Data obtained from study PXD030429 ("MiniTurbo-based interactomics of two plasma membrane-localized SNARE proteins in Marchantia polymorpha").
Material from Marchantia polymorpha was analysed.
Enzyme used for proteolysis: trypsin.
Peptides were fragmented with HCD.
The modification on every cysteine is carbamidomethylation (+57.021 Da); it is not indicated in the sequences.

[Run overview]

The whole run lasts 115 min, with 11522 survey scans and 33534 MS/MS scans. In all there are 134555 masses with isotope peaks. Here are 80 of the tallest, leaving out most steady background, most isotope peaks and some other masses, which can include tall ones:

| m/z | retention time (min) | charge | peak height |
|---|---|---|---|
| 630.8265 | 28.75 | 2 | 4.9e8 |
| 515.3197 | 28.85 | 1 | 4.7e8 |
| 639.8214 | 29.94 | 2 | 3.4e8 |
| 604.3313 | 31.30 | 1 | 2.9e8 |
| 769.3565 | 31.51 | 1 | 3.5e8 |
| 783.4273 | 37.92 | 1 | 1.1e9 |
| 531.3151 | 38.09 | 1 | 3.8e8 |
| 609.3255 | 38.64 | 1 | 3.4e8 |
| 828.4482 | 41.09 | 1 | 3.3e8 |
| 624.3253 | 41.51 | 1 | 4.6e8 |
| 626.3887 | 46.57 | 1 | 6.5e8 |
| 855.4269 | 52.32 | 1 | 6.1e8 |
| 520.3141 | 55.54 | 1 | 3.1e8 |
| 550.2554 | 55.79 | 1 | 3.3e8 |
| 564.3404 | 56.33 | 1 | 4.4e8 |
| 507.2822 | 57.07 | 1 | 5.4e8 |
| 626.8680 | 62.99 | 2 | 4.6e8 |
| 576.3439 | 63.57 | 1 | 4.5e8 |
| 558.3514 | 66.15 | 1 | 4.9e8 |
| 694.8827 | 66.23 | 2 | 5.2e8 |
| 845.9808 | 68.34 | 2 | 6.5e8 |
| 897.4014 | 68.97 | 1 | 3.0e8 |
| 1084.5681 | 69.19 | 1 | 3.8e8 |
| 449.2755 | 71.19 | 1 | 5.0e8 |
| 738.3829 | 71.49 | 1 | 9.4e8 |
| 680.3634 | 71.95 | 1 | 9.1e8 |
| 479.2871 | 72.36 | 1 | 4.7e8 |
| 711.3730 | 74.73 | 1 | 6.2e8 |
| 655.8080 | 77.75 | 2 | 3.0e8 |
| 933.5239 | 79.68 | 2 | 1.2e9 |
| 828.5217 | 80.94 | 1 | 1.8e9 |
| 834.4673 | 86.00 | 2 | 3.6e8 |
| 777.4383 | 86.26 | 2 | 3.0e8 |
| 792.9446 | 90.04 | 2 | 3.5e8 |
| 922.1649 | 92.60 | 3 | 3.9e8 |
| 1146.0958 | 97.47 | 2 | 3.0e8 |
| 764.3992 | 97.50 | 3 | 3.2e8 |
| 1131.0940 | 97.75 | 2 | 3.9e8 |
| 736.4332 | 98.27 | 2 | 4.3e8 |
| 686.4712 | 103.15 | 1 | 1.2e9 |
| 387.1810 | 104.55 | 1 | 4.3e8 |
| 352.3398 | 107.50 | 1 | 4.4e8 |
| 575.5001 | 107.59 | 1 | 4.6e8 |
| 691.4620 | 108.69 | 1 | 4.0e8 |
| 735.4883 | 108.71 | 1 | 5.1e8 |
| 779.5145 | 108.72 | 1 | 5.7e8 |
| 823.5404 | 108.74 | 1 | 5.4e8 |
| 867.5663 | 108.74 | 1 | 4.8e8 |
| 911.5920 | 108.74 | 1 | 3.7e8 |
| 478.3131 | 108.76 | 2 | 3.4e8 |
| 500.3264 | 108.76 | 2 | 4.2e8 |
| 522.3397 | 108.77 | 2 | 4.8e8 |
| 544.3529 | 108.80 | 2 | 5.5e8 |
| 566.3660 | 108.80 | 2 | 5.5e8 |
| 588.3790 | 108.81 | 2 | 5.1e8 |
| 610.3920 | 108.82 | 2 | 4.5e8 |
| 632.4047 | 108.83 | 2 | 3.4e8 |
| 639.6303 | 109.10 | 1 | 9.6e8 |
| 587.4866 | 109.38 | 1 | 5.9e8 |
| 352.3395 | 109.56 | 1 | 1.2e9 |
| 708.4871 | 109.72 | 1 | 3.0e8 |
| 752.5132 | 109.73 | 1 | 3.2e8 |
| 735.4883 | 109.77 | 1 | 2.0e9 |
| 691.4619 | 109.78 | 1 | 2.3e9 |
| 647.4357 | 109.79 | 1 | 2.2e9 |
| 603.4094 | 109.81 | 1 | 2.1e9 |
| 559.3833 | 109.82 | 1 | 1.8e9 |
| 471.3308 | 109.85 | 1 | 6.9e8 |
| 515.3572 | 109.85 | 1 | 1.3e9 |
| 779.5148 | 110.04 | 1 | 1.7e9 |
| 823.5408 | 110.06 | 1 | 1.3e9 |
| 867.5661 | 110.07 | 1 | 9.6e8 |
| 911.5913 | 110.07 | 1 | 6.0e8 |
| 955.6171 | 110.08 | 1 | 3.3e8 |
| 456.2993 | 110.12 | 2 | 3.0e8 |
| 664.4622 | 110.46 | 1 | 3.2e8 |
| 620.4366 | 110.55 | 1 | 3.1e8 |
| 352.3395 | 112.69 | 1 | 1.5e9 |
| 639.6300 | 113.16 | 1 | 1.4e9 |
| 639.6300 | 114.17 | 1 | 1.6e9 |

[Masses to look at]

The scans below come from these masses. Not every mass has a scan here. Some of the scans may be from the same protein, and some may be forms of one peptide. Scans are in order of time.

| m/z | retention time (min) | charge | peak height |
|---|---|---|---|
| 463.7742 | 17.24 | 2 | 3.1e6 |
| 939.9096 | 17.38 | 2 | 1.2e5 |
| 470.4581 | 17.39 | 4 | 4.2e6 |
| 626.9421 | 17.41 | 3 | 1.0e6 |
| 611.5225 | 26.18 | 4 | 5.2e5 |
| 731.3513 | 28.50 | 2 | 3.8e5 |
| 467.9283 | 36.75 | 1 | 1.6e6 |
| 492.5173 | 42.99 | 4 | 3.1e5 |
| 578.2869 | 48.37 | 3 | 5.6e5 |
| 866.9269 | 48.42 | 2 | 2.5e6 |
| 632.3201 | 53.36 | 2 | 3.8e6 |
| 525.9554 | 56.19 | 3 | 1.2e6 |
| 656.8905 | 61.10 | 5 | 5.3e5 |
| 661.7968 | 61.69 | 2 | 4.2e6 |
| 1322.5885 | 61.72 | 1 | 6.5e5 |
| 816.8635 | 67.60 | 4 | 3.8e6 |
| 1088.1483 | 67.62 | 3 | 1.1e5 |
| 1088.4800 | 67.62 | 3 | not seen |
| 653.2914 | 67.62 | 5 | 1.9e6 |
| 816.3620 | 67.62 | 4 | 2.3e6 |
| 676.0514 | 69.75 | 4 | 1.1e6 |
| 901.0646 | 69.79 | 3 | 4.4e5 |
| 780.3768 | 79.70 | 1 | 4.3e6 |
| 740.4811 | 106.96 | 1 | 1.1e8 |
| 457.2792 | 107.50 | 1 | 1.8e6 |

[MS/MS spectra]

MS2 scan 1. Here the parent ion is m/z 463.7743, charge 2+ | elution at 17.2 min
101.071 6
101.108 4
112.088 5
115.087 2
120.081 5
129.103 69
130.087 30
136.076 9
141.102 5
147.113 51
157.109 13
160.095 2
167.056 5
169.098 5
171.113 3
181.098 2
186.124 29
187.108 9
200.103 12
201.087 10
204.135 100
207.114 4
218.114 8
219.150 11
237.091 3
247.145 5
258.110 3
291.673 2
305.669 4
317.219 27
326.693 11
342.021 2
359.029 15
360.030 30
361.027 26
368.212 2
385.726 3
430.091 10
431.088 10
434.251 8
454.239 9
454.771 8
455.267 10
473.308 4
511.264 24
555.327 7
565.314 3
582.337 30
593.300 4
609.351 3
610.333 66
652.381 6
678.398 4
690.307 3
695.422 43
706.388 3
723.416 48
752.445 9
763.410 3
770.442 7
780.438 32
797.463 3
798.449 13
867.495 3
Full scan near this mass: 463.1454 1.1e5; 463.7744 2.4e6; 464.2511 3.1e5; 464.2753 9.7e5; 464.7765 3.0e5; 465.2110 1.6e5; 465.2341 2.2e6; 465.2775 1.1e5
Possible sequences:
* RPAEGVLGK (0.99)
Source protein: BAT2 N-terminal domain-containing protein (AXG93_4291s1000, A0A176VQG3)
Peaks accounted for:
ion	m/z
Imm-K	101.108
Imm-R-NH3	112.088
y(1)-H2O	129.103
y(1)-NH3	130.087
int. PA-CO	141.102
y(1)	147.113
int. PA	169.098
int. LG	171.113
y(2)-H2O	186.124
y(2)-NH3	187.108
int. AE	201.087
y(2)	204.135
int. AEG	258.110
b(6)++	305.669
y(3)	317.219
y(8)++	385.726
b(4)	454.239
parent-H2O++	454.771
parent-NH3++	455.267
y(5)	473.308
b(5)	511.264
a(6)	582.337
b(6)-NH3	593.300
b(6)	610.333
a(7)	695.422
b(7)-NH3	706.388
b(7)	723.416
a(8)	752.445
b(8)-NH3	763.410
y(8)	770.442
b(8)	780.438

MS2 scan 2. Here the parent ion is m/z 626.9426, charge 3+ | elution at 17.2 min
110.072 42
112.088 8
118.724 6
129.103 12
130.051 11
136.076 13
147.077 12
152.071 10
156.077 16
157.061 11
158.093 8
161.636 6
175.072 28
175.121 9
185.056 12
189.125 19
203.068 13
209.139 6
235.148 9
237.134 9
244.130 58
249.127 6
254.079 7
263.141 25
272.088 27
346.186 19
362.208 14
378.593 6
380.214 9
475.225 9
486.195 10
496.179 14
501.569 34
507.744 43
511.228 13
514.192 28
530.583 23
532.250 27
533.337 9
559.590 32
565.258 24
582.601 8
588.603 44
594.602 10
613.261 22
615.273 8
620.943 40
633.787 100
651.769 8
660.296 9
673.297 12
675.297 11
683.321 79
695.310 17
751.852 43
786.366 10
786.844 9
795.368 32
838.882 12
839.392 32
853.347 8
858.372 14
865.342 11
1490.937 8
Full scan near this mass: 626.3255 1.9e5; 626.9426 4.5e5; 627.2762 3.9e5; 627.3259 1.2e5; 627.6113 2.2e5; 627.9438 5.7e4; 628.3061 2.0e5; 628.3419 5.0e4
Possible sequences:
* DSSSHVHDRYYGEGGGR (0.99)
Source protein: BAT2 N-terminal domain-containing protein (AXG93_4291s1000, A0A176VQG3)
Peaks accounted for:
ion	m/z
Imm-H	110.072
Imm-R-NH3	112.088
Imm-Y	136.076
y(1)-NH3	158.093
a(2)	175.072
y(1)	175.121
b(2)-H2O	185.056
b(2)	203.068
int. HV-CO	209.139
int. HV	237.134
b(3)-H2O	272.088
y(4)	346.186
y(5)	475.225
a(5)	486.195
b(5)-H2O	496.179
y(9)++	507.744
b(9)++	511.228
b(5)	514.192
y(14)+++	530.583
y(6)	532.250
y(15)+++	559.590
y(10)++	565.258
y(16)+++	588.603
b(6)	613.261
parent-H2O+++	620.943
y(11)++	633.787
y(12)++	683.321
y(7)	695.310
y(13)++	751.852
y(14)-H2O++	786.366
y(14)++	795.368
y(15)++	838.882
y(8)	858.372
b(8)	865.342

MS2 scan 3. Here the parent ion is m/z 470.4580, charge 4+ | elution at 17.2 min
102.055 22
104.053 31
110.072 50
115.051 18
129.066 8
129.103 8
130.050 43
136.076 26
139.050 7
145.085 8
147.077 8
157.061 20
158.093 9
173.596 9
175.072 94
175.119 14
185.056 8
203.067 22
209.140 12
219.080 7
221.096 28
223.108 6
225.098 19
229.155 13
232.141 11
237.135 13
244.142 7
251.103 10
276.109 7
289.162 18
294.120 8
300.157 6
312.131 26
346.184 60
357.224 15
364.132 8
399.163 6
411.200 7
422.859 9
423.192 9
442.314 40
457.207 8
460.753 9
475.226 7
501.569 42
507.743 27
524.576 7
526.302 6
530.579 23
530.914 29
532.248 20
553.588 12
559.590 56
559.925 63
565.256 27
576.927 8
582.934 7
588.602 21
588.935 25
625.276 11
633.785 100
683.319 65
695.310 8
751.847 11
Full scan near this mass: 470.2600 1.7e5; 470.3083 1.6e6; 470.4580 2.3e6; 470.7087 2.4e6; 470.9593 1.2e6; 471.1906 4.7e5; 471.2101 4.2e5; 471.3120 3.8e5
Same neutral mass as scan 2, in a different charge state and at about the same time. Shared peaks include scan 2's y(9)++, y(10)++, y(11)++, y(12)++, y(13)++, y(14)+++, y(15)+++ and y(16)+++.
Possible sequences:
* DSSSHVHDRYYGEGGGR (0.99)
Source protein: BAT2 N-terminal domain-containing protein (AXG93_4291s1000, A0A176VQG3)
Peaks accounted for:
ion	m/z
Imm-E	102.055
Imm-H	110.072
int. GG	115.051
Imm-Y	136.076
y(3)++	145.085
y(1)-NH3	158.093
y(4)++	173.596
a(2)	175.072
y(1)	175.119
b(2)-H2O	185.056
b(2)	203.067
int. HV-CO	209.140
int. SH	225.098
y(2)	232.141
int. HV	237.135
y(3)	289.162
int. SSH-H2O	294.120
int. SSH	312.131
y(4)	346.184
int. SSSH	399.163
int. SSHV	411.200
y(11)+++	422.859
y(11)+++ isotope	423.192
y(5)	475.226
y(13)+++	501.569
y(9)++	507.743
y(14)+++	530.579
y(14)+++ isotope	530.914
y(6)	532.248
y(15)+++	559.590
y(15)+++ isotope	559.925
y(10)++	565.256
y(16)+++	588.602
y(16)+++ isotope	588.935
y(11)-NH3++	625.276
y(11)++	633.785
y(12)++	683.319
y(7)	695.310
y(13)++	751.847

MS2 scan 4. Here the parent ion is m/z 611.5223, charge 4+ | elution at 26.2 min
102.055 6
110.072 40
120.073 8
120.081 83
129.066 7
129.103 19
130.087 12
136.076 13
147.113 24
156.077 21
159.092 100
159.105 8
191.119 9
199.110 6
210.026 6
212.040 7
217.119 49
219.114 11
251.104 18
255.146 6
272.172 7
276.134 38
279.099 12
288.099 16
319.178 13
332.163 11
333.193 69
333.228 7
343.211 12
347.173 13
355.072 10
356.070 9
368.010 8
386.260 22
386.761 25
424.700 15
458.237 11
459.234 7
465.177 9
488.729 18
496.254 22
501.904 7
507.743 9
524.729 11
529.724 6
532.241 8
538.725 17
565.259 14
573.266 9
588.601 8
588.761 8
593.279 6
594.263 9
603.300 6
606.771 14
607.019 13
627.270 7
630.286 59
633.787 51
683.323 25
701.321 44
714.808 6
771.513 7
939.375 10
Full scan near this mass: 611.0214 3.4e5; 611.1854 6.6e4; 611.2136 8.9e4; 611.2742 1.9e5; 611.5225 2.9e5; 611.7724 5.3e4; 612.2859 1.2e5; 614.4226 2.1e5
Possible sequences:
* ENYRDSSSHVHDRYYGEGGGR via the M+2 peak (0.90)
Source protein: BAT2 N-terminal domain-containing protein (AXG93_4291s1000, A0A176VQG3)
Peaks accounted for:
ion	m/z
a(1)	102.055
Imm-H	110.072
Imm-Y	136.076
y(9)++	507.743
b(9)-H2O++	529.724
y(6)	532.241
b(9)++	538.725
y(10)++	565.259
y(16)+++	588.601
parent-NH3++++	606.771
parent-NH3++++ isotope	607.019
y(11)++	633.787
y(12)++	683.323
b(8)	939.375

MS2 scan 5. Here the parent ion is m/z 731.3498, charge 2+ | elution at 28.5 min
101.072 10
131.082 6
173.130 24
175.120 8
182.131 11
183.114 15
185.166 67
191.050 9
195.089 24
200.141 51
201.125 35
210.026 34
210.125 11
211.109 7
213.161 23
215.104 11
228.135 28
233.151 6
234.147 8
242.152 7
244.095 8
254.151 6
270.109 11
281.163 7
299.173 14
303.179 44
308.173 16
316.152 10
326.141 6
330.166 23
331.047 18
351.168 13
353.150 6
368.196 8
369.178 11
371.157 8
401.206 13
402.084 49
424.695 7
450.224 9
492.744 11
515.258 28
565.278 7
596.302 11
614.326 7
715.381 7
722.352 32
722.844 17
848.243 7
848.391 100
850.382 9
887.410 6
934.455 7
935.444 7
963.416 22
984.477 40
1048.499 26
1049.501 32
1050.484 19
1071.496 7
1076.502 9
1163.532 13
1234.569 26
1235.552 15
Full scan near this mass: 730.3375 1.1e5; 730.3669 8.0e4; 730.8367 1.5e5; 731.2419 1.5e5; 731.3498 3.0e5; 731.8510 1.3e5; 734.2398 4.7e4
Possible sequences:
* QVASLDPSNSSNSR (0.90)
Source protein: BAT2 N-terminal domain-containing protein (AXG93_4291s1000, A0A176VQG3)
Peaks accounted for:
ion	m/z
a(1)	101.072
y(1)	175.120
a(2)	200.141
b(2)-H2O	210.125
b(2)-NH3	211.109
b(2)	228.135
b(3)-H2O	281.163
b(3)	299.173
int. SLD	316.152
b(4)-H2O	368.196
b(4)-NH3	369.178
y(8)++	424.695
b(6)-H2O	596.302
b(6)	614.326
parent-H2O++	722.352
parent-NH3++	722.844
y(8)	848.391
y(9)	963.416
y(10)	1076.502
y(11)	1163.532
y(12)	1234.569

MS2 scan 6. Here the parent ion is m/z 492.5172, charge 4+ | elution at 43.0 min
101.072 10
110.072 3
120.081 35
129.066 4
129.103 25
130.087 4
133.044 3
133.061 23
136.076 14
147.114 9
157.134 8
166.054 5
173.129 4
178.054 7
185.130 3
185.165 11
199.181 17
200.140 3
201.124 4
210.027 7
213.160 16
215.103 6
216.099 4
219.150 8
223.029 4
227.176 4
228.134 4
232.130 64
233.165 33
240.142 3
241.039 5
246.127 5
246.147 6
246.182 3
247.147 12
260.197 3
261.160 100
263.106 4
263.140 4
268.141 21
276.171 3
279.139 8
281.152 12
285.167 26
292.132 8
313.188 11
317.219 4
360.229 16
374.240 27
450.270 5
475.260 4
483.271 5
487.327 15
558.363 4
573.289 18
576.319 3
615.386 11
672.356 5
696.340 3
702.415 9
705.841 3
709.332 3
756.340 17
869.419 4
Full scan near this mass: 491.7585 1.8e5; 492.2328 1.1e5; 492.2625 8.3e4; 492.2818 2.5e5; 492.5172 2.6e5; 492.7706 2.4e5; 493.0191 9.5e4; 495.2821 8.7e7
Possible sequences:
* QRPPPKGGFQGDSGALGGIK (0.99)
Source protein: BAT2 N-terminal domain-containing protein (AXG93_4291s1000, A0A176VQG3)
Peaks accounted for:
ion	m/z
a(1)	101.072
Imm-F	120.081
y(1)-H2O	129.103
y(1)-NH3	130.087
y(1)	147.114
int. SGA	216.099
int. LGG	228.134
b(4)++	240.142
y(2)	260.197
b(2)-NH3	268.141
b(2)	285.167
y(3)	317.219
y(4)	374.240
b(9)++	483.271
y(5)	487.327
y(6)	558.363
y(7)	615.386
b(14)-H2O++	696.340
y(8)	702.415

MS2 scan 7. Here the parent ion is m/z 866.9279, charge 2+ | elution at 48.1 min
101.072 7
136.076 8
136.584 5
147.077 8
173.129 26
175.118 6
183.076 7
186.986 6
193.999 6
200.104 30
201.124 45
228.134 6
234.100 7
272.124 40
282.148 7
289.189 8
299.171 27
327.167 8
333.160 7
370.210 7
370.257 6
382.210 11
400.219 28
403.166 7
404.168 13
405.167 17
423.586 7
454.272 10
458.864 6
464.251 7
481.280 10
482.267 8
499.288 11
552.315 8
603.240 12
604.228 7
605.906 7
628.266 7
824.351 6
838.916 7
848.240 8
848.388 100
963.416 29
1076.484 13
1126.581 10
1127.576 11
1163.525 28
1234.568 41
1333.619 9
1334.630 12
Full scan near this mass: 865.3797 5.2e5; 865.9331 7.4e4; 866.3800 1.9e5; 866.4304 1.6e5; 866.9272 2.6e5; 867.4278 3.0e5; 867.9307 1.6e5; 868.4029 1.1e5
Against scan 5, this peptide measures about 271.16 Da heavier. Recurring here: scan 5's y(1), y(8), y(9), y(10), y(11) and y(12). Shifted by that mass: that scan's b(2) to 499.288 (b(5) here).
Possible sequences:
* TVAQVASLDPSNSSNSR (0.99)
Source protein: BAT2 N-terminal domain-containing protein (AXG93_4291s1000, A0A176VQG3)
Peaks accounted for:
ion	m/z
Imm-Q	101.072
a(2)	173.129
y(1)	175.118
int. AQ	200.104
b(2)	201.124
int. QV	228.134
int. VAQ	299.171
int. AQVA	370.210
b(4)-H2O	382.210
b(4)	400.219
b(5)-H2O	481.280
b(5)-NH3	482.267
b(5)	499.288
b(6)-H2O	552.315
y(8)	848.388
y(9)	963.416
y(10)	1076.484
y(11)	1163.525
y(12)	1234.568
y(13)	1333.619
y(13) isotope	1334.630

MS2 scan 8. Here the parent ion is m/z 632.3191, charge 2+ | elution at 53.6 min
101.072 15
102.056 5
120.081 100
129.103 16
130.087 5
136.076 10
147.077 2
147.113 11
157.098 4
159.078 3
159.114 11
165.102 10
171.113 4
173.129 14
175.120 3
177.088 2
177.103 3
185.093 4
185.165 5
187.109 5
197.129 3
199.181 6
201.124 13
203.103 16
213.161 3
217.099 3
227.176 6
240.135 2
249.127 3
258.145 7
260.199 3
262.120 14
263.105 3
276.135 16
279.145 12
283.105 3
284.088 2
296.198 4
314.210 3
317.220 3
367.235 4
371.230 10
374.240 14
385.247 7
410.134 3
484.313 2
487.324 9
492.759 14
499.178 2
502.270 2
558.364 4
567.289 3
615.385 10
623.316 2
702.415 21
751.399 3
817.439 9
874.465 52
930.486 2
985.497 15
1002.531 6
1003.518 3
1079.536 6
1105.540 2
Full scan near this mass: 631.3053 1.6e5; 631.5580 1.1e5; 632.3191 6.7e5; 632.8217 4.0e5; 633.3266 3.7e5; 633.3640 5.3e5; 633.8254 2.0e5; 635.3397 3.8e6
Relative to scan 6, this peptide measures about 703.42 Da lighter. The peaks in common include that scan's y(1), y(2), y(3), y(4), y(5), y(6), y(7) and y(8).
Possible sequences:
* GGFQGDSGALGGIK (0.99)
Source protein: BAT2 N-terminal domain-containing protein (AXG93_4291s1000, A0A176VQG3)
Peaks accounted for:
ion	m/z
Imm-Q	101.072
Imm-F	120.081
y(1)-H2O	129.103
y(1)-NH3	130.087
y(1)	147.113
int. LG	171.113
y(2)	260.199
b(3)	262.120
int. FQ	276.135
y(3)	317.220
y(4)	374.240
y(5)	487.324
y(11)-H2O++	492.759
y(6)	558.364
y(7)	615.385
parent-H2O++	623.316
y(8)	702.415
y(9)	817.439
y(10)	874.465
y(11)-NH3	985.497
y(11)	1002.531

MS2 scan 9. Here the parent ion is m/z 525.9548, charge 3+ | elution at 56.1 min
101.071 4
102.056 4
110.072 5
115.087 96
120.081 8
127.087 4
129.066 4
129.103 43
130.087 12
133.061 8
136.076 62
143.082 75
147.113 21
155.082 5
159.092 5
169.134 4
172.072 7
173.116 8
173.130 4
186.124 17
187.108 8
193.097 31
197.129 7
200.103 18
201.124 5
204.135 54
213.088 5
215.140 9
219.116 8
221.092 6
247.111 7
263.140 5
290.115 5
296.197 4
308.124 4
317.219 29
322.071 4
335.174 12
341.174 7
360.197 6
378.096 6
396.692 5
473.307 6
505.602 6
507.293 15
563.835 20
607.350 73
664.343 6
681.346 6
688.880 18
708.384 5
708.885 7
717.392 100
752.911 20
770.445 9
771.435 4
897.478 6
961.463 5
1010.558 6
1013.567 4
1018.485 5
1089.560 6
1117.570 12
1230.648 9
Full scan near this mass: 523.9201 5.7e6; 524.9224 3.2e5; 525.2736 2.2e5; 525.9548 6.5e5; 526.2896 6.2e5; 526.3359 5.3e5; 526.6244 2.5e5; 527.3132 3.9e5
Against scan 1, this peptide measures about 649.31 Da heavier. Recurring here: scan 1's y(1), y(2), y(3), y(5) and y(8).
Possible sequences:
* AAGYSLSRPAEGVLGK (0.99)
Source protein: BAT2 N-terminal domain-containing protein (AXG93_4291s1000, A0A176VQG3)
Peaks accounted for:
ion	m/z
int. AG-CO	101.071
Imm-E	102.056
a(2)	115.087
int. AG	129.066
y(1)-H2O	129.103
y(1)-NH3	130.087
Imm-Y	136.076
b(2)	143.082
y(1)	147.113
int. SL-CO	173.130
y(2)-H2O	186.124
y(2)-NH3	187.108
int. GY-CO	193.097
b(3)	200.103
int. SL	201.124
y(2)	204.135
int. GY	221.092
int. GYS-H2O	290.115
int. GYS	308.124
y(3)	317.219
y(5)	473.307
y(10)++	507.293
y(11)++	563.835
y(12)++	607.350
y(13)++	688.880
y(14)-H2O++	708.384
y(14)-NH3++	708.885
y(14)++	717.392
y(15)++	752.911
y(8)	770.445
y(10)	1013.567

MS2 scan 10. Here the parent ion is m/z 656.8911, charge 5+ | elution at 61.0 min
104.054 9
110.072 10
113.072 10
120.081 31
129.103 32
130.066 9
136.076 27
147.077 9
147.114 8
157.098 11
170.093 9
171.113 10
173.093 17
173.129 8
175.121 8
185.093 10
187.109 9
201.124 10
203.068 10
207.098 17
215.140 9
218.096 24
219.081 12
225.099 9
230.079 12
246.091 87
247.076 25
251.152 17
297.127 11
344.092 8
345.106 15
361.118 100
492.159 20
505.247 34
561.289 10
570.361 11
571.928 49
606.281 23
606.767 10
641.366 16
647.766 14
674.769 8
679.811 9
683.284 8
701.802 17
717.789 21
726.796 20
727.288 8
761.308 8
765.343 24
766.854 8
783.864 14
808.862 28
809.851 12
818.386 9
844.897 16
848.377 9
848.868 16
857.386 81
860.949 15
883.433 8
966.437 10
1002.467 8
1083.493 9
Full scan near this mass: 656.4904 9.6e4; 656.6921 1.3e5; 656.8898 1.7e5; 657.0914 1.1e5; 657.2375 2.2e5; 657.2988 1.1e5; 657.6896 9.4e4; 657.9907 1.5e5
Possible sequences:
* DKYAHM(+15.99)SGWSDASIPSGNFSDGAGSRENYR via the M+2 peak (0.90)
Source protein: BAT2 N-terminal domain-containing protein (AXG93_4291s1000, A0A176VQG3)
Peaks accounted for:
ion	m/z
Imm-M	104.054
Imm-H	110.072
Imm-F	120.081
Imm-Y	136.076
y(1)	175.121
y(9)++	505.247
y(16)+++	571.928
y(11)++	606.281
b(11)++	647.766
b(12)-NH3++	674.769
y(12)++	679.811
b(12)++	683.284
b(13)-H2O++	717.789
b(13)++	726.796
y(14)++	765.343
y(15)++	808.862
y(16)-H2O++	848.377
y(16)-NH3++	848.868
y(16)++	857.386

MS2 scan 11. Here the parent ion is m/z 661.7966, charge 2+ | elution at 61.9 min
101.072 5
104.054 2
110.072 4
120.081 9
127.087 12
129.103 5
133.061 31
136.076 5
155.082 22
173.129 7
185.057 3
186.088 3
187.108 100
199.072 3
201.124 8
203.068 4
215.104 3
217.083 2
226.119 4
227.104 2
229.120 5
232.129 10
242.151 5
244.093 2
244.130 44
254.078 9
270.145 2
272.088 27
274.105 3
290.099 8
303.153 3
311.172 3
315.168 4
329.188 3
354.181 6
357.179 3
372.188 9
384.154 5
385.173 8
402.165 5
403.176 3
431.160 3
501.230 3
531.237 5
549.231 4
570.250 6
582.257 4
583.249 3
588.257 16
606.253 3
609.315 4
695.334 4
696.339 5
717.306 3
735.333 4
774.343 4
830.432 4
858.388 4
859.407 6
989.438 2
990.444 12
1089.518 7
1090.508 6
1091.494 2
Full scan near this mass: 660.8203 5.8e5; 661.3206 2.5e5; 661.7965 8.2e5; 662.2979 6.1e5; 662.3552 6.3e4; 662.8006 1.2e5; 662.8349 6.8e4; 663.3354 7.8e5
Possible sequences:
* DSSLQGFSEGAGPA (0.99)
Source protein: BAT2 N-terminal domain-containing protein (AXG93_4291s1000, A0A176VQG3)
Peaks accounted for:
ion	m/z
Imm-Q	101.072
Imm-F	120.081
int. GP-CO	127.087
int. GP	155.082
int. SL-CO	173.129
b(2)-H2O	185.057
int. QG	186.088
y(2)	187.108
int. SE-H2O	199.072
int. SL	201.124
b(2)	203.068
int. SE	217.083
y(3)-H2O	226.119
int. LQ	242.151
y(3)	244.130
b(3)-H2O	272.088
int. SEG	274.105
b(3)	290.099
y(4)	315.168
y(5)	372.188
b(4)-H2O	385.173
y(6)	501.230
b(5)	531.237
b(6)-H2O	570.250
b(6)	588.257
b(7)	735.333
y(9)-H2O	774.343

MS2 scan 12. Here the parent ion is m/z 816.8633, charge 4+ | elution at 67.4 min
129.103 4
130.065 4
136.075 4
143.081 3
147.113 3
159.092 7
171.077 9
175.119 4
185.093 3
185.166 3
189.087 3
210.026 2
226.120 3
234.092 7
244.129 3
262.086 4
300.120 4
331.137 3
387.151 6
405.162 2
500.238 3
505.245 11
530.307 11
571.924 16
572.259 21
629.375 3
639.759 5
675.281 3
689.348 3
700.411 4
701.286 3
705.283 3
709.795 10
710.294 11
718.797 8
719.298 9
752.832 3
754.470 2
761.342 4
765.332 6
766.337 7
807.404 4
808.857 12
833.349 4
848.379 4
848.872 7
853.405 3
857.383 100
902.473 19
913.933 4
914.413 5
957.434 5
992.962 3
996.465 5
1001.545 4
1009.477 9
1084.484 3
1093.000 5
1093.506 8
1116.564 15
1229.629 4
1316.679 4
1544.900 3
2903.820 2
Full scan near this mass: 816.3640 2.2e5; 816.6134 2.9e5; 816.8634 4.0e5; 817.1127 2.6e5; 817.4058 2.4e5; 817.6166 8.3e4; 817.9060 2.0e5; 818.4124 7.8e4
Possible sequences:
* DKYAHMSGWSDASIPSGNFSDGAGSRENYR via the M+2 peak (0.90)
Source protein: BAT2 N-terminal domain-containing protein (AXG93_4291s1000, A0A176VQG3)
Peaks accounted for:
ion	m/z
Imm-Y	136.075
Imm-W	159.092
y(1)	175.119
int. PS	185.093
b(2)-H2O	226.120
b(2)	244.129
y(9)++	505.245
y(16)+++	571.924
y(16)+++ isotope	572.259
b(11)++	639.759
b(12)++	675.281
b(13)-H2O++	709.795
b(13)-NH3++	710.294
b(13)++	718.797
b(13)++ isotope	719.298
y(14)++	765.332
b(14)-H2O++	766.337
y(15)++	808.857
b(7)	833.349
y(16)-H2O++	848.379
y(16)-NH3++	848.872
y(16)++	857.383
y(17)++	913.933
y(18)++	957.434
y(19)++	992.962
y(9)	1009.477

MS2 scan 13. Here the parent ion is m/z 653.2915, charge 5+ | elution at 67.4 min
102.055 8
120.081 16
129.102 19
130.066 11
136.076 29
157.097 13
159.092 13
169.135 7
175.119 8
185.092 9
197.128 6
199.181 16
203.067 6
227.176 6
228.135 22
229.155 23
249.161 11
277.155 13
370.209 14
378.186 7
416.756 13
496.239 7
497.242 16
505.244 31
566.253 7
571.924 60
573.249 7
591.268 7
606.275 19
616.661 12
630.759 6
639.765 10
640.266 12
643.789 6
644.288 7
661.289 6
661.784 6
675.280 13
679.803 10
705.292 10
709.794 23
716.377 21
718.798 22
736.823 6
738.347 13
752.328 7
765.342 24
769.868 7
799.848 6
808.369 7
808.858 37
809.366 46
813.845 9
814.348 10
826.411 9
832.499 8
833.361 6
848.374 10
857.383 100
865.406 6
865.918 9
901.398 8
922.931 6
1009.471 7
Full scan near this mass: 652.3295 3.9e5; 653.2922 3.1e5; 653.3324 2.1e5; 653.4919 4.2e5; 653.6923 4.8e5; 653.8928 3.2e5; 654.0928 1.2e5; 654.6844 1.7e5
Possible sequences:
* DKYAHMSGWSDASIPSGNFSDGAGSRENYR (0.90)
Source protein: BAT2 N-terminal domain-containing protein (AXG93_4291s1000, A0A176VQG3)
Peaks accounted for:
ion	m/z
Imm-E	102.055
Imm-F	120.081
Imm-Y	136.076
int. PS-CO	157.097
Imm-W	159.092
y(1)	175.119
int. PS	185.092
int. SD	203.067
y(9)-H2O++	496.239
y(9)++	505.244
y(16)+++	571.924
b(10)-H2O++	573.249
y(11)++	606.275
b(11)-H2O++	630.759
b(11)++	639.765
b(11)++ isotope	640.266
b(12)++	675.280
y(12)++	679.803
b(13)-H2O++	709.794
b(13)++	718.798
y(13)++	736.823
y(14)++	765.342
y(15)-H2O++	799.848
y(15)++	808.858
y(15)++ isotope	809.366
b(7)	833.361
y(16)-H2O++	848.374
y(16)++	857.383
y(9)	1009.471

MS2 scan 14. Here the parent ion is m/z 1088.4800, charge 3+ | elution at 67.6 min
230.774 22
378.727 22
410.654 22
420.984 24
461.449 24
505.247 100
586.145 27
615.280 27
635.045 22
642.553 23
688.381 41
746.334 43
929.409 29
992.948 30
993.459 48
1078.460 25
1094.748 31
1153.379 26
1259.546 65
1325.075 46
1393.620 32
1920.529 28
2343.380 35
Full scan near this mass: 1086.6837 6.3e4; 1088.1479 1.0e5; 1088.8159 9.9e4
Possible sequences:
* DKYAHMSGWSDASIPSGN(+0.98)FSDGAGSRENYR (0.55)
Source protein: BAT2 N-terminal domain-containing protein (AXG93_4291s1000, A0A176VQG3), if the peptide is right
Peaks accounted for:
ion	m/z
y(9)++	505.247
b(6)	746.334
y(19)++	993.459
y(24)++	1259.546
y(25)++	1325.075
y(26)++	1393.620

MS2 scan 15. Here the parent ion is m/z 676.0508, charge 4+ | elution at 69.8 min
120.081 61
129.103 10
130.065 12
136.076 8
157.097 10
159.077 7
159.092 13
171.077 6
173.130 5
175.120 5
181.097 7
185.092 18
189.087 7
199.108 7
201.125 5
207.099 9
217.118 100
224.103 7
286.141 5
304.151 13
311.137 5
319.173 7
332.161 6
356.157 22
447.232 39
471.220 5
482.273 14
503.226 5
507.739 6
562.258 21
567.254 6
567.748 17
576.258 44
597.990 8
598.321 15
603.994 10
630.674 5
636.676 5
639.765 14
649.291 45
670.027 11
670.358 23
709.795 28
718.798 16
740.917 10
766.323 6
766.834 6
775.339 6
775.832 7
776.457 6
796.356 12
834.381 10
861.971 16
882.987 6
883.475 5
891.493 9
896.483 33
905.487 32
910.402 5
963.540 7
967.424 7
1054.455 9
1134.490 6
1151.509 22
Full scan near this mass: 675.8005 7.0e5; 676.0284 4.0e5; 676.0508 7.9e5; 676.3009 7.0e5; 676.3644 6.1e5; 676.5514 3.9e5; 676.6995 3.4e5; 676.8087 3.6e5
Possible sequences:
* DKYAHMSGWSDASIPSGNFSDGAGSR via the M+1 peak (0.90)
Source protein: BAT2 N-terminal domain-containing protein (AXG93_4291s1000, A0A176VQG3)
Peaks accounted for:
ion	m/z
Imm-F	120.081
Imm-Y	136.076
int. PS-CO	157.097
int. AS	159.077
Imm-W	159.092
int. SI-CO	173.130
y(1)	175.120
int. PS	185.092
int. SI	201.125
y(3)	319.173
int. PSGN	356.157
y(5)	447.232
int. PSGNF	503.226
y(6)	562.258
y(12)-H2O++	567.254
y(12)-NH3++	567.748
y(12)++	576.258
b(11)++	639.765
y(7)	649.291
b(13)-H2O++	709.795
b(13)++	718.798
b(14)-NH3++	766.834
b(14)++	775.339
y(8)	796.356
y(9)	910.402
y(10)	967.424
y(11)	1054.455
y(12)-NH3	1134.490
y(12)	1151.509

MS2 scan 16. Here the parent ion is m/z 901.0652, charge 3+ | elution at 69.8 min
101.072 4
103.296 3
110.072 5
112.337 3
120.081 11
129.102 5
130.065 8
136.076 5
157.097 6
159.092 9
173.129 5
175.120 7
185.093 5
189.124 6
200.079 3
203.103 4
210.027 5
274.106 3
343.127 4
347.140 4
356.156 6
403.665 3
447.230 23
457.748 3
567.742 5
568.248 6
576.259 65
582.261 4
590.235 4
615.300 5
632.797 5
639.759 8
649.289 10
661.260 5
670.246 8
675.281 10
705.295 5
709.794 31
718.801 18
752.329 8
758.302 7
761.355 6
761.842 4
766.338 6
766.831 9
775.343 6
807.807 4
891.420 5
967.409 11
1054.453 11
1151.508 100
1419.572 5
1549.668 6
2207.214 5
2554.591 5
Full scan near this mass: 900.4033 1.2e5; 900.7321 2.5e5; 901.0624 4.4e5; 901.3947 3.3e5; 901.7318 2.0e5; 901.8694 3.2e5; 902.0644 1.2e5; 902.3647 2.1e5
Possible sequences:
* DKYAHMSGWSDASIPSGNFSDGAGSR via the M+1 peak (0.90)
Source protein: BAT2 N-terminal domain-containing protein (AXG93_4291s1000, A0A176VQG3)
Peaks accounted for:
ion	m/z
Imm-H	110.072
Imm-F	120.081
Imm-Y	136.076
int. PS-CO	157.097
Imm-W	159.092
y(1)	175.120
int. PS	185.093
int. SDA	274.106
int. PSGN	356.156
y(5)	447.230
y(12)-NH3++	567.742
y(12)-NH3++ isotope	568.248
y(12)++	576.259
b(10)++	582.261
b(5)	615.300
y(13)++	632.797
b(11)++	639.759
y(7)	649.289
b(12)++	675.281
b(13)-H2O++	709.794
b(13)++	718.801
b(14)-H2O++	766.338
b(14)-NH3++	766.831
b(14)++	775.343
y(10)	967.409
y(11)	1054.453
y(12)	1151.508
b(13)-NH3	1419.572
b(14)	1549.668

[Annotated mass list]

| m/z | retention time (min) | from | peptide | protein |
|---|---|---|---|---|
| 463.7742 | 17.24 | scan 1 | RPAEGVLGK | BAT2 N-terminal domain-containing protein (A0A176VQG3) |
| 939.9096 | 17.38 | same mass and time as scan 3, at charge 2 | DSSSHVHDRYYGEGGGR | BAT2 N-terminal domain-containing protein (A0A176VQG3) |
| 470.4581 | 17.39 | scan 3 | DSSSHVHDRYYGEGGGR | BAT2 N-terminal domain-containing protein (A0A176VQG3) |
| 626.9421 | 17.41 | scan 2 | DSSSHVHDRYYGEGGGR | BAT2 N-terminal domain-containing protein (A0A176VQG3) |
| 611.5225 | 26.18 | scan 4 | ENYRDSSSHVHDRYYGEGGGR via the M+2 peak | BAT2 N-terminal domain-containing protein (A0A176VQG3) |
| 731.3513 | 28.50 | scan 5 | QVASLDPSNSSNSR | BAT2 N-terminal domain-containing protein (A0A176VQG3) |
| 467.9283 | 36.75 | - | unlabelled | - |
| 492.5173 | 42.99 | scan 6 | QRPPPKGGFQGDSGALGGIK | BAT2 N-terminal domain-containing protein (A0A176VQG3) |
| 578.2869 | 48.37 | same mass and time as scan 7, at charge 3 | TVAQVASLDPSNSSNSR | BAT2 N-terminal domain-containing protein (A0A176VQG3) |
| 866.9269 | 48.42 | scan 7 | TVAQVASLDPSNSSNSR | BAT2 N-terminal domain-containing protein (A0A176VQG3) |
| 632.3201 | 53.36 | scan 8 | GGFQGDSGALGGIK | BAT2 N-terminal domain-containing protein (A0A176VQG3) |
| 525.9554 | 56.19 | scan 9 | AAGYSLSRPAEGVLGK | BAT2 N-terminal domain-containing protein (A0A176VQG3) |
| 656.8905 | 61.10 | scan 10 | DKYAHM(+15.99)SGWSDASIPSGNFSDGAGSRENYR via the M+2 peak | BAT2 N-terminal domain-containing protein (A0A176VQG3) |
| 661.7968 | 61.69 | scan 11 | DSSLQGFSEGAGPA | BAT2 N-terminal domain-containing protein (A0A176VQG3) |
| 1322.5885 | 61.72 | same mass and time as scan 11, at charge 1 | DSSLQGFSEGAGPA | BAT2 N-terminal domain-containing protein (A0A176VQG3) |
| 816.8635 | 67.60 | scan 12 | DKYAHMSGWSDASIPSGNFSDGAGSRENYR via the M+2 peak | BAT2 N-terminal domain-containing protein (A0A176VQG3) |
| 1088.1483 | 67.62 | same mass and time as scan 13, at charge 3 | DKYAHMSGWSDASIPSGNFSDGAGSRENYR | BAT2 N-terminal domain-containing protein (A0A176VQG3) |
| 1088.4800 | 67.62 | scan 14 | DKYAHMSGWSDASIPSGN(+0.98)FSDGAGSRENYR (uncertain) | BAT2 N-terminal domain-containing protein (A0A176VQG3), if the peptide is right |
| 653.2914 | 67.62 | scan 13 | DKYAHMSGWSDASIPSGNFSDGAGSRENYR | BAT2 N-terminal domain-containing protein (A0A176VQG3) |
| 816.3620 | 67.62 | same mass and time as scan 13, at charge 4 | DKYAHMSGWSDASIPSGNFSDGAGSRENYR | BAT2 N-terminal domain-containing protein (A0A176VQG3) |
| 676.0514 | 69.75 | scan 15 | DKYAHMSGWSDASIPSGNFSDGAGSR via the M+1 peak | BAT2 N-terminal domain-containing protein (A0A176VQG3) |
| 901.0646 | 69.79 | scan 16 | DKYAHMSGWSDASIPSGNFSDGAGSR via the M+1 peak | BAT2 N-terminal domain-containing protein (A0A176VQG3) |
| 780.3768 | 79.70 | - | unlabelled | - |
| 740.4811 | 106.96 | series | probably a PEG-type polymer or detergent, in a series 44.026 Da apart in neutral mass | - |
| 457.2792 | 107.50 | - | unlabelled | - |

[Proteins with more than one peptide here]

- Scans 1, 2, 3, 4, 5, 6, 7, 8, 9, 10, 11, 12, 13, 15 and 16: 11 peptides of BAT2 N-terminal domain-containing protein (AXG93_4291s1000, A0A176VQG3). These scans cover residues 1837-1850, 1857-1903, 1927-1942, 2013-2032 and 2044-2060 of its 2921 residues. Scan 14 may belong here too.